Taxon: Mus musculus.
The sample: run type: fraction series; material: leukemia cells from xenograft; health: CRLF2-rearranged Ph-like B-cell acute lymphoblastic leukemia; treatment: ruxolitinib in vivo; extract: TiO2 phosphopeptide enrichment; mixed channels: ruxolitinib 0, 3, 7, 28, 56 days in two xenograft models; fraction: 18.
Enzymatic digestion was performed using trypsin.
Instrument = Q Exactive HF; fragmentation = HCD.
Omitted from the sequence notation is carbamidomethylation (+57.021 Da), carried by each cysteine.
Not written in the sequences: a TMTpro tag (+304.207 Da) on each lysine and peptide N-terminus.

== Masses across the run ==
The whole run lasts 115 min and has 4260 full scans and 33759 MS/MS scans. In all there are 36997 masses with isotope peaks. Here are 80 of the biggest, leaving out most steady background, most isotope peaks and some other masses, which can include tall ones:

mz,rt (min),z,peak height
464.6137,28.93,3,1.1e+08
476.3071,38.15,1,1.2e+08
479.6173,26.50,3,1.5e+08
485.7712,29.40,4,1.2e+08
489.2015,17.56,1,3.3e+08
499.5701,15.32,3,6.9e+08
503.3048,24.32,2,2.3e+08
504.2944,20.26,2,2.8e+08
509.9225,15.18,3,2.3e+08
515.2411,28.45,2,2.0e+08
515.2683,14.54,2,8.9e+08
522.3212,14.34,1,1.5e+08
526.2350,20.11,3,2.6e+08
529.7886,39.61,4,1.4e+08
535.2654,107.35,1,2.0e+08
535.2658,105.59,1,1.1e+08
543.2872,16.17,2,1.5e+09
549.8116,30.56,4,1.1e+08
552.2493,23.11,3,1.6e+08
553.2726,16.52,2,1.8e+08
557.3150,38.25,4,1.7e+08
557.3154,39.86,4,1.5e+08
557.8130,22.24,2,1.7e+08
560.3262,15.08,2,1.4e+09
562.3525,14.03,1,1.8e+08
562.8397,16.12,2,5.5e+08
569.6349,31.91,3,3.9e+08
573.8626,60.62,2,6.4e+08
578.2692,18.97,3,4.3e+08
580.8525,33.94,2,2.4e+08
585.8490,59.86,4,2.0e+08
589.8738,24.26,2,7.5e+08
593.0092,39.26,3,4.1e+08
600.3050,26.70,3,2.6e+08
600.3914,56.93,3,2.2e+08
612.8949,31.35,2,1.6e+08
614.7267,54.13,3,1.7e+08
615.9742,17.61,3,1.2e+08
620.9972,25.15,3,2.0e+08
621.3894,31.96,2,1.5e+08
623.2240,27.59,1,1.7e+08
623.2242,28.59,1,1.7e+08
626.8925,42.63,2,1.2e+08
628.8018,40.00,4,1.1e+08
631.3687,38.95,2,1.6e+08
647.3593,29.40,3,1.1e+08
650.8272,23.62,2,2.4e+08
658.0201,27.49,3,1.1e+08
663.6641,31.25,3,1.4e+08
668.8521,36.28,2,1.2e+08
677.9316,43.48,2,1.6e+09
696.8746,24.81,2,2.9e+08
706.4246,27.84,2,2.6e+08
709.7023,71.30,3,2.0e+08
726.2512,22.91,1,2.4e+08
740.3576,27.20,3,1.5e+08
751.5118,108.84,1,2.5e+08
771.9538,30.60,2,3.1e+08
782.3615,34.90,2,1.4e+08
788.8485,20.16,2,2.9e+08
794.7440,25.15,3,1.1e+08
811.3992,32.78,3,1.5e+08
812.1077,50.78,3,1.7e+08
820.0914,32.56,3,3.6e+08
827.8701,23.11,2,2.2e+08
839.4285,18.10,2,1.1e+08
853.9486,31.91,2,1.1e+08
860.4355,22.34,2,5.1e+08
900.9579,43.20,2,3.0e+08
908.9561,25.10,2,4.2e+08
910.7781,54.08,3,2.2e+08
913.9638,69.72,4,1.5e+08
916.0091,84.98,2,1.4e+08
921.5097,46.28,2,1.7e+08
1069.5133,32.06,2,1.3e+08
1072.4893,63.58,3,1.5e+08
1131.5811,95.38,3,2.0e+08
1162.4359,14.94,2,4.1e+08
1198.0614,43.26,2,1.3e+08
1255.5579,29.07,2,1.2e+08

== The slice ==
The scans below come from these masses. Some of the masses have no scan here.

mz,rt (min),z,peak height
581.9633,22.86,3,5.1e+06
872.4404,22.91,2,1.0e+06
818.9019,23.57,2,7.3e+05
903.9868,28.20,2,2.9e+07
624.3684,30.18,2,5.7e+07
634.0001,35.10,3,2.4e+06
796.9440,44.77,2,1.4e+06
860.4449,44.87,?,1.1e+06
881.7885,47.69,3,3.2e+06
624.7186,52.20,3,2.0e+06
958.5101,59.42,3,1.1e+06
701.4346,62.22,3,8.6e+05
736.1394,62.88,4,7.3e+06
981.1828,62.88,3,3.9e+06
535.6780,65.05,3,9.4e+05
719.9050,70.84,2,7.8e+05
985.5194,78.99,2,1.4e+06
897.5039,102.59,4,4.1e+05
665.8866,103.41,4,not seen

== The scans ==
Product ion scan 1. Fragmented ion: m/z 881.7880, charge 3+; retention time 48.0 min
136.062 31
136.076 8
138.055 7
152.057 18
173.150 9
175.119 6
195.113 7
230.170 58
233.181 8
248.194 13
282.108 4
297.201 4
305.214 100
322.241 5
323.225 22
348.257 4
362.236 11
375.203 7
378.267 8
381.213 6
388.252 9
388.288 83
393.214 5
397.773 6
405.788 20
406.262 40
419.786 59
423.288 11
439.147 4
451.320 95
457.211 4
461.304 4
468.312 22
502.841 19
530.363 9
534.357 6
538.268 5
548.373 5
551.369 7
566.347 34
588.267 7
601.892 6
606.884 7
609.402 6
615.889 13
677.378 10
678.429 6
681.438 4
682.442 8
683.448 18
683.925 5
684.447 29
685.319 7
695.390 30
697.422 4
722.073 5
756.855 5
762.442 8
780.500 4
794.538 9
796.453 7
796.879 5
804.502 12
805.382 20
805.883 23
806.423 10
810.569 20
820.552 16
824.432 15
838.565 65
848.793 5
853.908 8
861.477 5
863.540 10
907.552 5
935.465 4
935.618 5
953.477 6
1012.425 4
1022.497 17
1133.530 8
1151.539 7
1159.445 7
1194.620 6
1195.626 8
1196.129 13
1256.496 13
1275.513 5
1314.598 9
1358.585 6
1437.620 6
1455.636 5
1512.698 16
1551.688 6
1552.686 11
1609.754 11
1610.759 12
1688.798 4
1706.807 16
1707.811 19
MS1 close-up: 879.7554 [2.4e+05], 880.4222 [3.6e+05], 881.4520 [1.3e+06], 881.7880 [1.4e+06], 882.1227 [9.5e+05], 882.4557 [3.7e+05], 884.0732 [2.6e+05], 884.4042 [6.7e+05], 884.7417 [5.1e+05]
Assigned peaks: 451.32 -> y_1, 566.35 -> y_2, 695.39 -> y_3, 824.43 -> y_4, 953.48 -> y_5, 406.26 -> b_1, 838.57 -> b_2, 419.79 -> b_2 2+, 935.62 -> b_3, 468.31 -> b_3 2+, 615.89 -> b_6 2+, 697.42 -> b_7 2+, 677.38 -> y_3-H2O, 806.42 -> y_4-H2O, 935.47 -> y_5-H2O, 1022.50 -> y_6-H3PO4, 1151.54 -> y_7-H3PO4, 1314.60 -> y_8-H3PO4, 1512.70 -> y_10-H3PO4, 756.86 -> y_10-H3PO4 2+, 1609.75 -> y_11-H3PO4, 805.38 -> y_11-H3PO4 2+, 1706.81 -> y_12-H3PO4, 853.91 -> y_12-H3PO4 2+, 820.55 -> b_2-H2O, 606.88 -> b_6-H2O 2+, 796.45 -> b_9-H3PO4 2+, 378.27 -> a_1, 810.57 -> a_2, 848.79 -> precursor-H3PO4 3+, 195.11 -> PP internal, 393.21 -> PPPT internal, 530.36 -> KP internal, 588.27 -> PPTYE internal, 685.32 -> PPPTYE internal, 136.08 -> imm(Y), 305.21 -> cleaved tag, 805.88 -> y_11-H3PO4 2+ isotope, 1610.76 -> y_11-H3PO4 isotope, 1707.81 -> y_12-H3PO4 isotope
Proposed peptide: TKPPPTYES[+79.9663]EEEDK selected as M+1, 99%

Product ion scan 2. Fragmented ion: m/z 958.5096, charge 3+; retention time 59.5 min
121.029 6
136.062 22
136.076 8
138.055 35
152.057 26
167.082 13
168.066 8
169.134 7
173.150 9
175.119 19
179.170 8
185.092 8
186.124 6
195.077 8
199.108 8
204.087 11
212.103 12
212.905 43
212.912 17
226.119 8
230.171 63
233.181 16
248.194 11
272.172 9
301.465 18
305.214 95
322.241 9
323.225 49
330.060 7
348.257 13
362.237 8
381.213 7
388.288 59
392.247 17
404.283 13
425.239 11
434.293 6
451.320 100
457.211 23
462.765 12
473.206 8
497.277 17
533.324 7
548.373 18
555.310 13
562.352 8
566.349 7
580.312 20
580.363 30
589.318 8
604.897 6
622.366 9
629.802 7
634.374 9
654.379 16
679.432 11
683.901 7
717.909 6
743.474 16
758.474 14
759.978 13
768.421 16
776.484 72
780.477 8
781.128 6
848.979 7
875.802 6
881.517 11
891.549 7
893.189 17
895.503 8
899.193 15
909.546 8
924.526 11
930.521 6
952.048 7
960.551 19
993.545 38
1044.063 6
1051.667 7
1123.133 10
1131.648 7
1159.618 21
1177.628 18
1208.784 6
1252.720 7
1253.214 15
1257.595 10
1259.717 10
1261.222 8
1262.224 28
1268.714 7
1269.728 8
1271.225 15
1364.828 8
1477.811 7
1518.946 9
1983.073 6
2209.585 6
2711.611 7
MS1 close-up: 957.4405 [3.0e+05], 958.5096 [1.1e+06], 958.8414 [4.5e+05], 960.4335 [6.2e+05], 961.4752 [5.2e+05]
Assigned peaks: 451.32 -> y_1, 580.36 -> y_2, 679.43 -> y_3, 776.48 -> y_4, 1208.78 -> y_5, 604.90 -> y_5 2+, 1518.95 -> y_8, 759.98 -> y_8 2+, 392.25 -> b_1, 555.31 -> b_2, 654.38 -> b_3, 768.42 -> b_4, 924.53 -> b_5, 462.77 -> b_5 2+, 434.29 -> y_1-NH3, 562.35 -> y_2-H2O, 758.47 -> y_4-H2O, 993.55 -> b_6-H3PO4, 497.28 -> b_6-H3PO4 2+, 1257.60 -> b_8-H3PO4, 743.47 -> PNVK internal, 136.08 -> imm(Y), 305.21 -> cleaved tag
Proposed peptide: SYVNRS[+79.9663]PS[+79.9663]PNVKPVEK, 99%

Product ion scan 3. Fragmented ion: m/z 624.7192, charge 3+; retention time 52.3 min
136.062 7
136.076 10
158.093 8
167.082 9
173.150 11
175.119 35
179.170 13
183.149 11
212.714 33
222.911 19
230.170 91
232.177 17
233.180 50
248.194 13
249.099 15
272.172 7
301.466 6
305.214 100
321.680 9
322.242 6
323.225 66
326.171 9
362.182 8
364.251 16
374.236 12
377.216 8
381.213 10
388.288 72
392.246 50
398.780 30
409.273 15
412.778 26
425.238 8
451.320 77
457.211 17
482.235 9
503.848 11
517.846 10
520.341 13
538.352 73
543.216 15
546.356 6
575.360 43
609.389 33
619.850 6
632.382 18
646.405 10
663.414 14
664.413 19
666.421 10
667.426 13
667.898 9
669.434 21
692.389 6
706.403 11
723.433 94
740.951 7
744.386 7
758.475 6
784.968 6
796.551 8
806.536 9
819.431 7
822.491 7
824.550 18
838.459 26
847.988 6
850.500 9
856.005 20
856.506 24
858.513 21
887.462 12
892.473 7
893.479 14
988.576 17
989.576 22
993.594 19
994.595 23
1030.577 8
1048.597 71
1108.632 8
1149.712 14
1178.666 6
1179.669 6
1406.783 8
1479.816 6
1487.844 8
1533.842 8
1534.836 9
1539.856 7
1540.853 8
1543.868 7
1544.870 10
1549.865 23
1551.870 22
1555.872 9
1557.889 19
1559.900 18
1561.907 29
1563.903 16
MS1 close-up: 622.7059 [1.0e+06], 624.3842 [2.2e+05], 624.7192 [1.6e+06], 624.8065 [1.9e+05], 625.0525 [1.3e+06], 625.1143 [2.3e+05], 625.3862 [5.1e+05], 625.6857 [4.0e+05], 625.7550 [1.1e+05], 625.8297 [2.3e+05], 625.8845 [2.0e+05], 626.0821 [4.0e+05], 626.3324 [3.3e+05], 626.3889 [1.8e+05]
Assigned peaks: 451.32 -> y_1, 538.35 -> y_2, 609.39 -> y_3, 723.43 -> y_4, 838.46 -> y_5, 1048.60 -> y_7, 740.95 -> y_8 2+, 392.25 -> b_1, 824.55 -> b_2, 412.78 -> b_2 2+, 517.85 -> b_4 2+, 1149.71 -> b_5, 575.36 -> b_5 2+, 632.38 -> b_6 2+, 667.90 -> b_7 2+, 520.34 -> y_2-H2O, 706.40 -> y_4-NH3, 1030.58 -> y_7-H2O, 806.54 -> b_2-H2O, 364.25 -> a_1, 796.55 -> a_2, 326.17 -> PLD internal, 758.48 -> KPLD internal, 305.21 -> cleaved tag
Proposed peptide: SKPLDNASK, 99%

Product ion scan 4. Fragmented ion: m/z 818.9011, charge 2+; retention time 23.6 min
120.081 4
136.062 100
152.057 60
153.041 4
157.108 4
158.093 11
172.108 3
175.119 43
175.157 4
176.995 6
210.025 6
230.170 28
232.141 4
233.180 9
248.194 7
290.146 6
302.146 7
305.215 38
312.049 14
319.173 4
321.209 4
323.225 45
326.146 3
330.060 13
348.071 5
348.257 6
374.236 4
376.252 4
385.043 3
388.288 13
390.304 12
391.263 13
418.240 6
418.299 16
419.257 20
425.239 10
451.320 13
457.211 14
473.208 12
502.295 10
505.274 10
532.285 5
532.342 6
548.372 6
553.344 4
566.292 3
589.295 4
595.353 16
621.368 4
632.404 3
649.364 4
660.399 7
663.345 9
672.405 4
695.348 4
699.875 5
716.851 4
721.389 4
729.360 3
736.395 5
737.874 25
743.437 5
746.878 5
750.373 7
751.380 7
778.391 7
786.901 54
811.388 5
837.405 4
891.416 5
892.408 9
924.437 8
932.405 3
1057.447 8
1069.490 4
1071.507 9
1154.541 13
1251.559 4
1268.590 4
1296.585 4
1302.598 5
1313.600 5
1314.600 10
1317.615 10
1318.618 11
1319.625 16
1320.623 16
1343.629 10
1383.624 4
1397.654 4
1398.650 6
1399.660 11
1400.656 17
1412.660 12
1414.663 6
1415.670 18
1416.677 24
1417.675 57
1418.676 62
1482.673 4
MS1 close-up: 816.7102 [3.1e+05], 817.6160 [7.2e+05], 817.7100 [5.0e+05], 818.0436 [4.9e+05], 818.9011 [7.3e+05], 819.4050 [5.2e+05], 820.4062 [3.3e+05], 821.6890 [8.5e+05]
Assigned peaks: 175.12 -> y_1, 232.14 -> y_2, 319.17 -> y_3, 418.24 -> y_4, 505.27 -> y_5, 663.35 -> y_7, 750.37 -> y_8, 837.41 -> y_9, 924.44 -> y_10, 1071.51 -> y_11, 419.26 -> b_1, 566.29 -> b_2, 1318.62 -> b_10, 157.11 -> y_1-H2O, 158.09 -> y_1-NH3, 302.15 -> y_3-NH3, 589.30 -> y_6-NH3, 1154.54 -> y_12-CH4SO, 502.30 -> b_2-CH4SO, 649.36 -> b_3-CH4SO, 695.35 -> b_3-H2O, 736.40 -> b_4-CH4SO, 391.26 -> a_1, 786.90 -> precursor-CH4SO 2+, 120.08 -> imm(F), 305.22 -> cleaved tag, 1319.63 -> b_10 isotope, 1320.62 -> b_10 2nd isotope
Proposed peptide: NM[+15.9949]FSSSGTSVSGR, 99%

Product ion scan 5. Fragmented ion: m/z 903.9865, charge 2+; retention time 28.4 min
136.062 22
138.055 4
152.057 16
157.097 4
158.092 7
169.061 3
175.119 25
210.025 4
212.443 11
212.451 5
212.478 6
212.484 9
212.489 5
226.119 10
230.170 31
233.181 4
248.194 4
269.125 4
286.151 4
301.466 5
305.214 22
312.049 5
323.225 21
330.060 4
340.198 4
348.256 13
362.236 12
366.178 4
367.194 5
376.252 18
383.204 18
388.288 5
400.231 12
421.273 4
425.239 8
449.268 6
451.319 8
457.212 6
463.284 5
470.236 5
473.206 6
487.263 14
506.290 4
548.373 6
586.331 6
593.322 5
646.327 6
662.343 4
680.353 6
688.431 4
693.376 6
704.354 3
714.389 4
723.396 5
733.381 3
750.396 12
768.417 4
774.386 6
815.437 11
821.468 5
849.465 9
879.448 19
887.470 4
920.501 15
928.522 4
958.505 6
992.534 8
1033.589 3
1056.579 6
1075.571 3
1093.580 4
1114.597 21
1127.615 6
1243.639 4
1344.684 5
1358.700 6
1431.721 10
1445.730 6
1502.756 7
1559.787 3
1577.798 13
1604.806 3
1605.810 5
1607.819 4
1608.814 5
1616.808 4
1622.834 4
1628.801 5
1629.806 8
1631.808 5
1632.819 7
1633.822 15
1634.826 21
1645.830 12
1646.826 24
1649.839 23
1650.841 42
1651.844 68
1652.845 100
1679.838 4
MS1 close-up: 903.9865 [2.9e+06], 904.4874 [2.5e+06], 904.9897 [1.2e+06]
Assigned peaks: 175.12 -> y_1, 400.23 -> y_3, 487.26 -> y_4, 586.33 -> y_5, 714.39 -> y_6, 815.44 -> y_7, 928.52 -> y_8, 1056.58 -> y_9, 1127.62 -> y_10, 1358.70 -> y_13, 1445.73 -> y_14, 362.24 -> b_1, 449.27 -> b_2, 506.29 -> b_3, 593.32 -> b_4, 680.35 -> b_5, 879.45 -> b_7, 992.53 -> b_8, 1093.58 -> b_9, 158.09 -> y_1-NH3, 286.15 -> y_2-NH3, 383.20 -> y_3-NH3, 470.24 -> y_4-NH3, 662.34 -> b_5-H2O, 733.38 -> b_6-H2O, 1075.57 -> b_9-H2O, 421.27 -> a_2, 305.21 -> cleaved tag
Proposed peptide: GSGSSAQITQVSPQR, 99%

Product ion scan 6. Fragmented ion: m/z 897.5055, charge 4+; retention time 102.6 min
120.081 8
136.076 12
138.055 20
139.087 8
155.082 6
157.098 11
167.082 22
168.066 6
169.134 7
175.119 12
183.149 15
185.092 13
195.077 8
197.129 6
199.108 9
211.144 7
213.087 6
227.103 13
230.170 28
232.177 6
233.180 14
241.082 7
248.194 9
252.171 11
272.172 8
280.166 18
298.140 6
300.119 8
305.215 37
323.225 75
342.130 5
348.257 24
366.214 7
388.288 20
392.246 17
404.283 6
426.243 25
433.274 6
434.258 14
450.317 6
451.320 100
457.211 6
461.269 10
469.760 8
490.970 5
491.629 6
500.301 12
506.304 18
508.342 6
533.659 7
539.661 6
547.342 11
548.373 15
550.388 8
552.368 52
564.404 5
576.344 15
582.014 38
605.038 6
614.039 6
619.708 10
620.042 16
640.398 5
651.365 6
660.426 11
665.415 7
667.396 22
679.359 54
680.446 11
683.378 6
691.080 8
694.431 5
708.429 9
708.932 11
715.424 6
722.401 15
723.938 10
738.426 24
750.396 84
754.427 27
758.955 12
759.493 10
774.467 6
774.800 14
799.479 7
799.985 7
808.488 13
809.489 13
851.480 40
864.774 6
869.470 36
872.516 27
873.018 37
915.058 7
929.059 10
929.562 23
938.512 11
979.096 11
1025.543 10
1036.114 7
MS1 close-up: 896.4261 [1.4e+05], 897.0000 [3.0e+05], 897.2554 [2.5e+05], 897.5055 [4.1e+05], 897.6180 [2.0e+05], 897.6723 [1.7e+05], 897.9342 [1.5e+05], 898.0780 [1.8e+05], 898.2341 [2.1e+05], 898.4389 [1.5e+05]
Assigned peaks: no assignments
Proposed peptide: unidentified

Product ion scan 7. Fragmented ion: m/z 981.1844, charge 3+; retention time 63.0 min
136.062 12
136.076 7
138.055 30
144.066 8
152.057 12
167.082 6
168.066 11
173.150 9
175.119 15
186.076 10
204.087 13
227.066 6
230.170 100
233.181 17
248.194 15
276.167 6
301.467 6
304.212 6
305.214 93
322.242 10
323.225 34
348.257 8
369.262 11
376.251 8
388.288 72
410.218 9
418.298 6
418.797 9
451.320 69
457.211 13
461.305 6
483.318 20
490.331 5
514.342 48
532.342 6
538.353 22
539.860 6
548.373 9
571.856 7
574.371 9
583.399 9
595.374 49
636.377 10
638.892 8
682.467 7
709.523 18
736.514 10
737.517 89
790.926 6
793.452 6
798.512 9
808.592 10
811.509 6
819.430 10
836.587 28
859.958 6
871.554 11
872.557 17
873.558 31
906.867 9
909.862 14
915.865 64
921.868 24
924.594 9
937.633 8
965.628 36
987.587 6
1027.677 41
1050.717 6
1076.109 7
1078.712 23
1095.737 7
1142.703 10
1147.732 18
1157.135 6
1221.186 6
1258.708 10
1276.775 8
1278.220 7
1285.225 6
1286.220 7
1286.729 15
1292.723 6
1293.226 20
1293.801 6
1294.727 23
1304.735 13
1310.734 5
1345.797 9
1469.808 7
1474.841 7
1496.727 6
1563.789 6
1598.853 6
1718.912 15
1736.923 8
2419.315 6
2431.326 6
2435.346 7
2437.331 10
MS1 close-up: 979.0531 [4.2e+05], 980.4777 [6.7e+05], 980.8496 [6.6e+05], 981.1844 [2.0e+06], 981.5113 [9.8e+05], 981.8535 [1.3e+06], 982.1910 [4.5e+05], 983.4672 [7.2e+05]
Assigned peaks: 451.32 -> y_1, 538.35 -> y_2, 595.37 -> y_3, 1027.68 -> y_4, 514.34 -> y_4 2+, 1142.70 -> y_5, 571.86 -> y_5 2+, 636.38 -> y_6 2+, 737.52 -> b_1, 369.26 -> b_1 2+, 836.59 -> b_2, 418.80 -> b_2 2+, 965.63 -> b_3, 483.32 -> b_3 2+, 1078.71 -> b_4, 539.86 -> b_4 2+, 1469.81 -> y_8-H3PO4, 1598.85 -> y_9-H3PO4, 1147.73 -> b_5-H3PO4, 574.37 -> b_5-H3PO4 2+, 1276.78 -> b_6-H3PO4, 638.89 -> b_6-H3PO4 2+, 709.52 -> a_1, 808.59 -> a_2, 937.63 -> a_3, 1050.72 -> a_4, 305.21 -> cleaved tag
Proposed peptide: KVELS[+79.9663]ES[+79.9663]EEDKGSK, 99%

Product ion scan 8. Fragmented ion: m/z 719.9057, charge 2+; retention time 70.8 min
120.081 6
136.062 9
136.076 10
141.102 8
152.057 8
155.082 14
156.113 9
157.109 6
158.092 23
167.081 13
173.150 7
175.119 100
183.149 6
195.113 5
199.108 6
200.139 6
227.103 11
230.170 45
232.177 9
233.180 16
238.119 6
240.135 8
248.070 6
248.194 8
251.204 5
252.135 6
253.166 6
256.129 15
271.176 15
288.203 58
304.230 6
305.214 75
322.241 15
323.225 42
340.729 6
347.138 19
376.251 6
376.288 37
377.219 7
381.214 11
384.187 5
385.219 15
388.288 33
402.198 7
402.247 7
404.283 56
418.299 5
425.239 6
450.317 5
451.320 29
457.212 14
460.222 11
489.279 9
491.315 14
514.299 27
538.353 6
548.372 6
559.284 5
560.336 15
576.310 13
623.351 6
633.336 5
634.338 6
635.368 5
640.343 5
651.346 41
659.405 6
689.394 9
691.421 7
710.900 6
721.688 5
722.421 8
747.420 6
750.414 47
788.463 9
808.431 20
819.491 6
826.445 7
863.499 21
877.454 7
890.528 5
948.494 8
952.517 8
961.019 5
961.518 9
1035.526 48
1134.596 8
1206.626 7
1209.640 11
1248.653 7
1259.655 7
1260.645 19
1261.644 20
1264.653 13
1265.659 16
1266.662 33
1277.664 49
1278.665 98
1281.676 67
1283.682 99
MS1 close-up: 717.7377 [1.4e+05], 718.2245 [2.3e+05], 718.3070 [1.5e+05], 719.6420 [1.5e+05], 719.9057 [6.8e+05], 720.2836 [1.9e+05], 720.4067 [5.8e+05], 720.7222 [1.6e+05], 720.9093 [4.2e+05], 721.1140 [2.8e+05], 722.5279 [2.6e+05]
Assigned peaks: 175.12 -> y_1, 288.20 -> y_2, 402.25 -> y_3, 489.28 -> y_4, 576.31 -> y_5, 689.39 -> y_6, 788.46 -> y_7, 948.49 -> y_8, 1035.53 -> y_9, 404.28 -> b_1, 491.32 -> b_2, 651.35 -> b_3, 750.41 -> b_4, 863.50 -> b_5, 157.11 -> y_1-H2O, 158.09 -> y_1-NH3, 271.18 -> y_2-NH3, 385.22 -> y_3-NH3, 559.28 -> y_5-NH3, 633.34 -> b_3-H2O, 376.29 -> a_1, 623.35 -> a_3, 722.42 -> a_4, 710.90 -> precursor-H2O 2+, 347.14 -> SCV internal, 402.20 -> LSSN internal, 460.22 -> SCVL internal, 305.21 -> cleaved tag
Proposed peptide: VSCVLSSNLR, 99%

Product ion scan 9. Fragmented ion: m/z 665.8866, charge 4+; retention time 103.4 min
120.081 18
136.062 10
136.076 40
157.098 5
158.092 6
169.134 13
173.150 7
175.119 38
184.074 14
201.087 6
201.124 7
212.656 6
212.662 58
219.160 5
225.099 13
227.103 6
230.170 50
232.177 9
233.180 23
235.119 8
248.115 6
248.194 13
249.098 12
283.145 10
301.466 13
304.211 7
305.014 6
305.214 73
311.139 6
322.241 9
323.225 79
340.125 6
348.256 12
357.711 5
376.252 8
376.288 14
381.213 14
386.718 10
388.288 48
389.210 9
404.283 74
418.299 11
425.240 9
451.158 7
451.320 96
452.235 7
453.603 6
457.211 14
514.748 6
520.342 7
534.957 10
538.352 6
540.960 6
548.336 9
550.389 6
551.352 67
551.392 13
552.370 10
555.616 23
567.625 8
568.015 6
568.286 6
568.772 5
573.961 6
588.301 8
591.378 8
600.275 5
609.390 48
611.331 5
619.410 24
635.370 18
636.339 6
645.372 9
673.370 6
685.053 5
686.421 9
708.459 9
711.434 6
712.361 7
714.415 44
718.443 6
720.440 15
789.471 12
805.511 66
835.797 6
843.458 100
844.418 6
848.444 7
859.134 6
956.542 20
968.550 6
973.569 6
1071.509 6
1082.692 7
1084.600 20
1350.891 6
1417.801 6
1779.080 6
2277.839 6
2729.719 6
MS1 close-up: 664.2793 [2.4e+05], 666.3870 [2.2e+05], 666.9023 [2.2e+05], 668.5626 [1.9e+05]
Assigned peaks: 451.32 -> y_1, 552.37 -> y_2, 609.39 -> y_3, 708.46 -> y_4, 805.51 -> y_5, 619.41 -> y_6 2+, 720.44 -> y_8 2+, 404.28 -> b_1, 551.35 -> b_2, 714.42 -> b_3, 843.46 -> b_4, 956.54 -> b_5, 1084.60 -> b_6, 611.33 -> b_7 2+, 712.36 -> b_9 2+, 591.38 -> y_3-H2O, 711.43 -> y_8-H2O 2+, 376.29 -> a_1, 686.42 -> a_3, 157.10 -> VG internal, 225.10 -> HS internal, 283.15 -> FY-CO internal, 311.14 -> FY internal, 340.13 -> HSD internal, 520.34 -> DK-CO internal, 548.34 -> DK internal, 635.37 -> SDK internal, 120.08 -> imm(F), 136.08 -> imm(Y), 305.21 -> cleaved tag
Proposed peptide: VFYELQHSDKPVGTK, 99%

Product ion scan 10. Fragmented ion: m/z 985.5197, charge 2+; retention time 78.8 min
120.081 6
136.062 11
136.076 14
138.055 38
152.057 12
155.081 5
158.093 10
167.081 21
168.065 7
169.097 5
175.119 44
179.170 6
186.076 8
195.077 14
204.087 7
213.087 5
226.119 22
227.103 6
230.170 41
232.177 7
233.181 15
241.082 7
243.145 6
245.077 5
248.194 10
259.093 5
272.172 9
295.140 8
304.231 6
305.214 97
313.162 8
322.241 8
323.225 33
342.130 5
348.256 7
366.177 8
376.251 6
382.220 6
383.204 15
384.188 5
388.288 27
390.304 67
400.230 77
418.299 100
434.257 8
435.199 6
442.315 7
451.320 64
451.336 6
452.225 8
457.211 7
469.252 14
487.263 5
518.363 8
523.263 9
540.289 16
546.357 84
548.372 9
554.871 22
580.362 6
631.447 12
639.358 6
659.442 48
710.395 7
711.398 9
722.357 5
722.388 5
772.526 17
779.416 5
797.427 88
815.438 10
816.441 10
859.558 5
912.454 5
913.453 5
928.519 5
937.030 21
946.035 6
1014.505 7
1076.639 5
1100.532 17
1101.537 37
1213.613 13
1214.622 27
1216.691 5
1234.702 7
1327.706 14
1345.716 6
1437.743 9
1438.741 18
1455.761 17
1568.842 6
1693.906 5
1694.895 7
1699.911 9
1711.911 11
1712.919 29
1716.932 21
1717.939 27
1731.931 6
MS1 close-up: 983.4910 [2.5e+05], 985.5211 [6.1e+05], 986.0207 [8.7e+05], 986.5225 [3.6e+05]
Assigned peaks: 175.12 -> y_1, 400.23 -> y_3, 418.30 -> b_1, 546.36 -> b_2, 659.44 -> b_3, 772.53 -> b_4, 859.56 -> b_5, 158.09 -> y_1-NH3, 382.22 -> y_3-H2O, 383.20 -> y_3-NH3, 469.25 -> y_4-H3PO4, 540.29 -> y_5-H3PO4, 639.36 -> y_6-H3PO4, 710.40 -> y_7-H3PO4, 797.43 -> y_8-H3PO4, 912.45 -> y_9-H3PO4, 1100.53 -> y_11-H3PO4, 1213.61 -> y_12-H3PO4, 390.30 -> a_1, 518.36 -> a_2, 631.45 -> a_3, 305.21 -> cleaved tag, 913.45 -> y_9-H3PO4 isotope
Proposed peptide: IQIISTDSAVAS[+79.9663]PQR, 99%

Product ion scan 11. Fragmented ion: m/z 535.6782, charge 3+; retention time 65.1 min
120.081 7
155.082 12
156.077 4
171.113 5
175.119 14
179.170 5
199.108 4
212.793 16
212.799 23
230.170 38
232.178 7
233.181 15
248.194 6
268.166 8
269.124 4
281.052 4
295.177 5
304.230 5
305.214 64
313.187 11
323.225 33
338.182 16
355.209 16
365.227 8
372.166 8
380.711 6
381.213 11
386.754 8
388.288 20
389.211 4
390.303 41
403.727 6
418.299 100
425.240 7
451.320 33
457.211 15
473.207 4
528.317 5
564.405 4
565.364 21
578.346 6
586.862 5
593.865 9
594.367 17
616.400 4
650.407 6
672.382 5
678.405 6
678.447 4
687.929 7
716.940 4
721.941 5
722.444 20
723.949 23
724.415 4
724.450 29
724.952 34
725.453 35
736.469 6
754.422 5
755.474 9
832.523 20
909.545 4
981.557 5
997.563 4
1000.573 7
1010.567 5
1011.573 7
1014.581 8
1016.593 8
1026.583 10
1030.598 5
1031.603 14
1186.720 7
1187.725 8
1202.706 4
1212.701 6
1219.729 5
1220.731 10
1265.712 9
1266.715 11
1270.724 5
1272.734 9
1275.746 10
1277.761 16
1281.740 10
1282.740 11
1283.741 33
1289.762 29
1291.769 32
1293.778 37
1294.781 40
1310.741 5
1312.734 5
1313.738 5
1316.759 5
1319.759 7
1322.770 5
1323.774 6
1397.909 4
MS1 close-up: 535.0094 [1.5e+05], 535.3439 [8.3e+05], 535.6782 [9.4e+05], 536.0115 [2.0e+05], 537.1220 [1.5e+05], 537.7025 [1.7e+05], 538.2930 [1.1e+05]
Assigned peaks: 451.32 -> y_1, 565.36 -> y_2, 678.45 -> y_3, 832.52 -> y_5, 1186.72 -> y_8, 593.87 -> y_8 2+, 418.30 -> b_1, 616.40 -> b_3, 386.75 -> b_4 2+, 755.47 -> b_4-NH3, 909.55 -> b_6-NH3, 390.30 -> a_1, 268.17 -> PGL internal, 355.21 -> PTR internal, 305.21 -> cleaved tag, 594.37 -> y_8 2+ isotope, 1187.73 -> y_8 isotope
Proposed peptide: LPTRPGLNK selected as M+1, 99%

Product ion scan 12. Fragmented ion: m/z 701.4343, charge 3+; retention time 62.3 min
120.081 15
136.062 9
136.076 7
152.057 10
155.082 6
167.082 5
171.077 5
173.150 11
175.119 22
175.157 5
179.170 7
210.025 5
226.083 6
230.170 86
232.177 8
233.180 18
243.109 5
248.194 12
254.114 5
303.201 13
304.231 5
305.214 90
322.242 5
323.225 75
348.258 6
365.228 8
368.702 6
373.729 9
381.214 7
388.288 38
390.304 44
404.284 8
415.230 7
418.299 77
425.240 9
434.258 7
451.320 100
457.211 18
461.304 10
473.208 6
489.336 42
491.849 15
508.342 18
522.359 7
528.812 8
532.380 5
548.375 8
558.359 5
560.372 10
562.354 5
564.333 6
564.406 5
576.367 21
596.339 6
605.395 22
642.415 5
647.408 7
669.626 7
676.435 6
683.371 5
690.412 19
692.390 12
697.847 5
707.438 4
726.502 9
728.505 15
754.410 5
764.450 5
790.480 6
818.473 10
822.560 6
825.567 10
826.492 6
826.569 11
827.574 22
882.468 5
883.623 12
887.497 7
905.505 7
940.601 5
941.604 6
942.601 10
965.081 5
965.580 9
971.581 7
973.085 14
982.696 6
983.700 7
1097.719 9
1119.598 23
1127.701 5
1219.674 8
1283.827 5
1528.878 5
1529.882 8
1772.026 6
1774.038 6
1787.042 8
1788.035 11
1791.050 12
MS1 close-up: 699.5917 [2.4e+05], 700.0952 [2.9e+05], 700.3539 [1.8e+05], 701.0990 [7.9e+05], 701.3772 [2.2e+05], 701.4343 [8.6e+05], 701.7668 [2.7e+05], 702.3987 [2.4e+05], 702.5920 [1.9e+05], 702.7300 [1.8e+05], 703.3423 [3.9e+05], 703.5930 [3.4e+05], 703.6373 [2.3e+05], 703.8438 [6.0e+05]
Assigned peaks: 451.32 -> y_1, 883.62 -> y_2, 982.70 -> y_3, 491.85 -> y_3 2+, 1097.72 -> y_4, 1283.83 -> y_6, 642.42 -> y_6 2+, 418.30 -> b_1, 489.34 -> b_2, 576.37 -> b_3, 690.41 -> b_4, 818.47 -> b_5, 905.51 -> b_6, 1119.60 -> b_8, 558.36 -> b_3-H2O, 887.50 -> b_6-H2O, 390.30 -> a_1, 548.38 -> a_3, 790.48 -> a_5, 647.41 -> DVK internal, 305.21 -> cleaved tag, 983.70 -> y_3 isotope
Proposed peptide: IASNQSVDVKK selected as M+1, 99%

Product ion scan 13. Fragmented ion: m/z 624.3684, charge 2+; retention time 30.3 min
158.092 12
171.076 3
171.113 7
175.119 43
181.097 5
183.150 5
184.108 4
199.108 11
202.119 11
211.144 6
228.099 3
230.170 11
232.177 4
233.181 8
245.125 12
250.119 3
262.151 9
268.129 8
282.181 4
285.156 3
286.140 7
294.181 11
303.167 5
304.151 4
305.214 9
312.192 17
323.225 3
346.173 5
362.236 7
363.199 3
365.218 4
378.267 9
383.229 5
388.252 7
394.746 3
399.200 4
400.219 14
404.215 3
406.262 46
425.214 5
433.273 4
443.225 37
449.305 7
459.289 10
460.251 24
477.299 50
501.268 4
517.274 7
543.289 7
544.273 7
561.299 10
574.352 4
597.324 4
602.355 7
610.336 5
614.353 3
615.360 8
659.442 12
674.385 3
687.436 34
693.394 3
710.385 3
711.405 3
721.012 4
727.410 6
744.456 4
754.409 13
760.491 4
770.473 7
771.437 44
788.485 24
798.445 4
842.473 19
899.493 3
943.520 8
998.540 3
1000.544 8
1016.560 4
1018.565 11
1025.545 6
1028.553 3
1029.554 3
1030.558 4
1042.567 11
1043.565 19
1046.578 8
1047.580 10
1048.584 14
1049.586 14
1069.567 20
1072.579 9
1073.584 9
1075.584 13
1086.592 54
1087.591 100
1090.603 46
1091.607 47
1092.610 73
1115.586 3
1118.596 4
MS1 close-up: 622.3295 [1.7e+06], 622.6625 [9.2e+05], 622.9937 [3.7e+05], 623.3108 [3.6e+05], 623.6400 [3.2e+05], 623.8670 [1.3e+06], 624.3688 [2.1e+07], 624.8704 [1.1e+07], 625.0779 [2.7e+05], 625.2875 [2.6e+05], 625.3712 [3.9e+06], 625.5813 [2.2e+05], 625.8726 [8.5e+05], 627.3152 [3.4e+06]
Assigned peaks: 175.12 -> y_1, 460.25 -> y_4, 561.30 -> y_5, 674.39 -> y_6, 771.44 -> y_7, 842.47 -> y_8, 406.26 -> b_1, 477.30 -> b_2, 574.35 -> b_3, 687.44 -> b_4, 788.49 -> b_5, 158.09 -> y_1-NH3, 443.23 -> y_4-NH3, 543.29 -> y_5-H2O, 544.27 -> y_5-NH3, 754.41 -> y_7-NH3, 459.29 -> b_2-H2O, 770.47 -> b_5-H2O, 378.27 -> a_1, 449.31 -> a_2, 659.44 -> a_4, 760.49 -> a_5, 615.36 -> precursor-H2O 2+, 268.13 -> STP-H2O internal, 282.18 -> APL internal, 286.14 -> STP internal, 294.18 -> PLT-H2O internal, 312.19 -> PLT internal, 383.23 -> APLT internal, 597.32 -> PLTSTP internal, 305.21 -> cleaved tag
Proposed peptide: TAPLTSTPR, 55% / TAPLSTTPR, 15%

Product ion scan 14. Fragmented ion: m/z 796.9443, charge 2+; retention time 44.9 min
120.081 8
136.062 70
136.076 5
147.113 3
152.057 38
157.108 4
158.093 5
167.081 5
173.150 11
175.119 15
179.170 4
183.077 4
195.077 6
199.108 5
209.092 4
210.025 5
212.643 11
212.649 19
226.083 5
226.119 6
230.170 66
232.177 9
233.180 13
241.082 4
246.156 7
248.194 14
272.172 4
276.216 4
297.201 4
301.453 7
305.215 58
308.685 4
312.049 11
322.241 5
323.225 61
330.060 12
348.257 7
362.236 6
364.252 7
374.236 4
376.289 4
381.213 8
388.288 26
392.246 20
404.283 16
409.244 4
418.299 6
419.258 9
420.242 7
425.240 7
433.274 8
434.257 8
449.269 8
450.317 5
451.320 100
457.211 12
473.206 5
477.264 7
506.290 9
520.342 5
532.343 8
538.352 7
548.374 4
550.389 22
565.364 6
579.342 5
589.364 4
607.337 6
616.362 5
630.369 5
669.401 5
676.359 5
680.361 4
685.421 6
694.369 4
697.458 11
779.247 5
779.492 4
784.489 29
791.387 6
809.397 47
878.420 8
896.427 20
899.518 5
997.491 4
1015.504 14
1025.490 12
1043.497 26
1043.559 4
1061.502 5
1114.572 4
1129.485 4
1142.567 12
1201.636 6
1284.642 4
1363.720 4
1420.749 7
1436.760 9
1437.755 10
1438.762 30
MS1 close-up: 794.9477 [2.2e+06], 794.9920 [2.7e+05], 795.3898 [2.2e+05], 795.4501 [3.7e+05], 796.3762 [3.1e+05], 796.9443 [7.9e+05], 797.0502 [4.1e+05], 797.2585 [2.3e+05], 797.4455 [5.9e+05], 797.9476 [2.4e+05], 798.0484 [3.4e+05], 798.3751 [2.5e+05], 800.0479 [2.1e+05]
Assigned peaks: 451.32 -> y_1, 550.39 -> y_2, 697.46 -> y_3, 784.49 -> y_4, 899.52 -> y_5, 1201.64 -> y_9, 392.25 -> b_1, 449.27 -> b_2, 506.29 -> b_3, 607.34 -> b_4, 694.37 -> b_5, 809.40 -> b_6, 896.43 -> b_7, 1043.50 -> b_8, 1142.57 -> b_9, 676.36 -> b_5-H2O, 791.39 -> b_6-H2O, 878.42 -> b_7-H2O, 1025.49 -> b_8-H2O, 364.25 -> a_1, 579.34 -> a_4, 1015.50 -> a_8, 1114.57 -> a_9, 120.08 -> imm(F), 305.22 -> cleaved tag
Proposed peptide: SGGTSDSFVK, 99%

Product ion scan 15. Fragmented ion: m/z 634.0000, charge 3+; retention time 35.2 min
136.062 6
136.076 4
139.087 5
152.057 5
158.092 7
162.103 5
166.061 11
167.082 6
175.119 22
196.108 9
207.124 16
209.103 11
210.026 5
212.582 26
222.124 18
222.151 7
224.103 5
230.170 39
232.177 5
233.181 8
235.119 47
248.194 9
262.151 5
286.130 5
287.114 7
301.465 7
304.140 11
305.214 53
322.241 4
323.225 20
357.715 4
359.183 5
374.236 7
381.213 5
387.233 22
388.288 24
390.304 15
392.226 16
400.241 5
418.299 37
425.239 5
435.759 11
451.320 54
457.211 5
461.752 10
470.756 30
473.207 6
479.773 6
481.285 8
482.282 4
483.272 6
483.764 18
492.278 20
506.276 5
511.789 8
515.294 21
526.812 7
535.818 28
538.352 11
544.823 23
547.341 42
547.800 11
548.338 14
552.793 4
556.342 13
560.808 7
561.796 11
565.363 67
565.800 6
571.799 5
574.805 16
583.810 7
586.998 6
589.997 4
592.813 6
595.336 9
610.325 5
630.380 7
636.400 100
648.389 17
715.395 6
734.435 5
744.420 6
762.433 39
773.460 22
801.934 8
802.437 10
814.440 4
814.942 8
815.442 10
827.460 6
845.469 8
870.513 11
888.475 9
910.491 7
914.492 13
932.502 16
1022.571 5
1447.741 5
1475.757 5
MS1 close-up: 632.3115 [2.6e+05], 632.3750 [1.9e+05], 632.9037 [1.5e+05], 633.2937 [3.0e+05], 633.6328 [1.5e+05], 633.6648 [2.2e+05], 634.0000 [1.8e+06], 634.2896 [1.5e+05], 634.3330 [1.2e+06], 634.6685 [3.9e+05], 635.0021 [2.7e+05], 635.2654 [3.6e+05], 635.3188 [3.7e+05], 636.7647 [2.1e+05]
Assigned peaks: 451.32 -> y_1, 565.36 -> y_2, 636.40 -> y_3, 773.46 -> y_4, 387.23 -> y_4 2+, 870.51 -> y_5, 435.76 -> y_5 2+, 418.30 -> b_1, 547.34 -> b_2, 648.39 -> b_3, 762.43 -> b_4, 548.34 -> y_2-NH3, 630.38 -> b_3-H2O, 744.42 -> b_4-H2O, 845.47 -> b_5-H2O, 932.50 -> b_6-H3PO4, 583.81 -> b_8-H3PO4 2+, 390.30 -> a_1, 734.44 -> a_4, 305.21 -> cleaved tag
Proposed peptide: LETNTS[+79.9663]PHANK, 90% / LETNT[+79.9663]SPHANK, 10%

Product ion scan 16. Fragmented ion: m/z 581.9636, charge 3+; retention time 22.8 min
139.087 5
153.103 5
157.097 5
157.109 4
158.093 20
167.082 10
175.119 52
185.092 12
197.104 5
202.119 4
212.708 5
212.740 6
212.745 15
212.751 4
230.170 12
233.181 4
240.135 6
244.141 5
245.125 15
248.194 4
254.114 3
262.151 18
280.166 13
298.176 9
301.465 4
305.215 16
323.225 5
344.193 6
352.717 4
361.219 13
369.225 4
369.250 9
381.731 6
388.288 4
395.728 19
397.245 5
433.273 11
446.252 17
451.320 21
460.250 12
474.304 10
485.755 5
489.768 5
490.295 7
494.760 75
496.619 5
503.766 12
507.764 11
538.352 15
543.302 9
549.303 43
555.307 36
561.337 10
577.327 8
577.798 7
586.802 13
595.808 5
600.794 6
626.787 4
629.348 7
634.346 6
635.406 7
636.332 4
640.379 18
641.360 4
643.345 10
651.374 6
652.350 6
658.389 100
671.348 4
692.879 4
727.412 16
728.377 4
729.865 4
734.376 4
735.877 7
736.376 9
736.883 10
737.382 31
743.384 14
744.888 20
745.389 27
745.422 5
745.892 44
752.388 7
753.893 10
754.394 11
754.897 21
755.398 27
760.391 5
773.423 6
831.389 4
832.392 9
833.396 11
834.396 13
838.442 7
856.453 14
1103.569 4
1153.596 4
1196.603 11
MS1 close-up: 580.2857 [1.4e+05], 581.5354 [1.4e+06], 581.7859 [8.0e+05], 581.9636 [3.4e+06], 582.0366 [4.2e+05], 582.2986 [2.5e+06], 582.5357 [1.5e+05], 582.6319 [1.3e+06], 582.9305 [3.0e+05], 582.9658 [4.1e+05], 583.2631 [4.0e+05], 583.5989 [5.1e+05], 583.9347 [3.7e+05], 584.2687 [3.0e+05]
Assigned peaks: 175.12 -> y_1, 262.15 -> y_2, 361.22 -> y_3, 474.30 -> y_4, 561.34 -> y_5, 658.39 -> y_6, 433.27 -> b_1, 490.30 -> b_2, 577.33 -> b_3, 634.35 -> b_4, 395.73 -> b_5 2+, 460.25 -> b_6 2+, 157.11 -> y_1-H2O, 158.09 -> y_1-NH3, 244.14 -> y_2-H2O, 245.13 -> y_2-NH3, 344.19 -> y_3-NH3, 640.38 -> y_6-H2O, 641.36 -> y_6-NH3, 727.41 -> y_7-H3PO4, 856.45 -> y_8-H3PO4, 773.42 -> b_5-NH3, 494.76 -> b_7-H3PO4 2+, 586.80 -> b_9-H3PO4 2+, 626.79 -> b_9-H2O 2+, 643.35 -> b_10-H3PO4 2+, 692.88 -> b_11-H3PO4 2+, 549.30 -> precursor-H3PO4 3+, 157.10 -> PS-CO internal, 167.08 -> PS-H2O internal, 185.09 -> PS internal, 280.17 -> PSL-H2O internal, 298.18 -> PSL internal, 397.25 -> PSLV internal, 305.22 -> cleaved tag
Proposed peptide: QGSGRES[+79.9663]PSLVSR, 99%

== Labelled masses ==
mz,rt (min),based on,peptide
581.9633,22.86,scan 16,QGSGRES[+79.9663]PSLVSR
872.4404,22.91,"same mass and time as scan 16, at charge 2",QGSGRES[+79.9663]PSLVSR
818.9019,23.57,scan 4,NM[+15.9949]FSSSGTSVSGR
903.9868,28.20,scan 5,GSGSSAQITQVSPQR
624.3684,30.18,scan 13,TAPLTSTPR (uncertain)
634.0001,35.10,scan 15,LETNTS[+79.9663]PHANK (site uncertain)
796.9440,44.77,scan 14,SGGTSDSFVK
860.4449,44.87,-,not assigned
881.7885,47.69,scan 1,TKPPPTYES[+79.9663]EEEDK selected as M+1
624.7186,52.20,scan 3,SKPLDNASK
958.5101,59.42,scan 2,SYVNRS[+79.9663]PS[+79.9663]PNVKPVEK
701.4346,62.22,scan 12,IASNQSVDVKK selected as M+1
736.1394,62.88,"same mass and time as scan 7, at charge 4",KVELS[+79.9663]ES[+79.9663]EEDKGSK
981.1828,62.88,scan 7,KVELS[+79.9663]ES[+79.9663]EEDKGSK
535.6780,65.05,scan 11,LPTRPGLNK selected as M+1
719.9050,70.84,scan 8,VSCVLSSNLR
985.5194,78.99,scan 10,IQIISTDSAVAS[+79.9663]PQR
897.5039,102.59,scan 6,not assigned
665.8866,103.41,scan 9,VFYELQHSDKPVGTK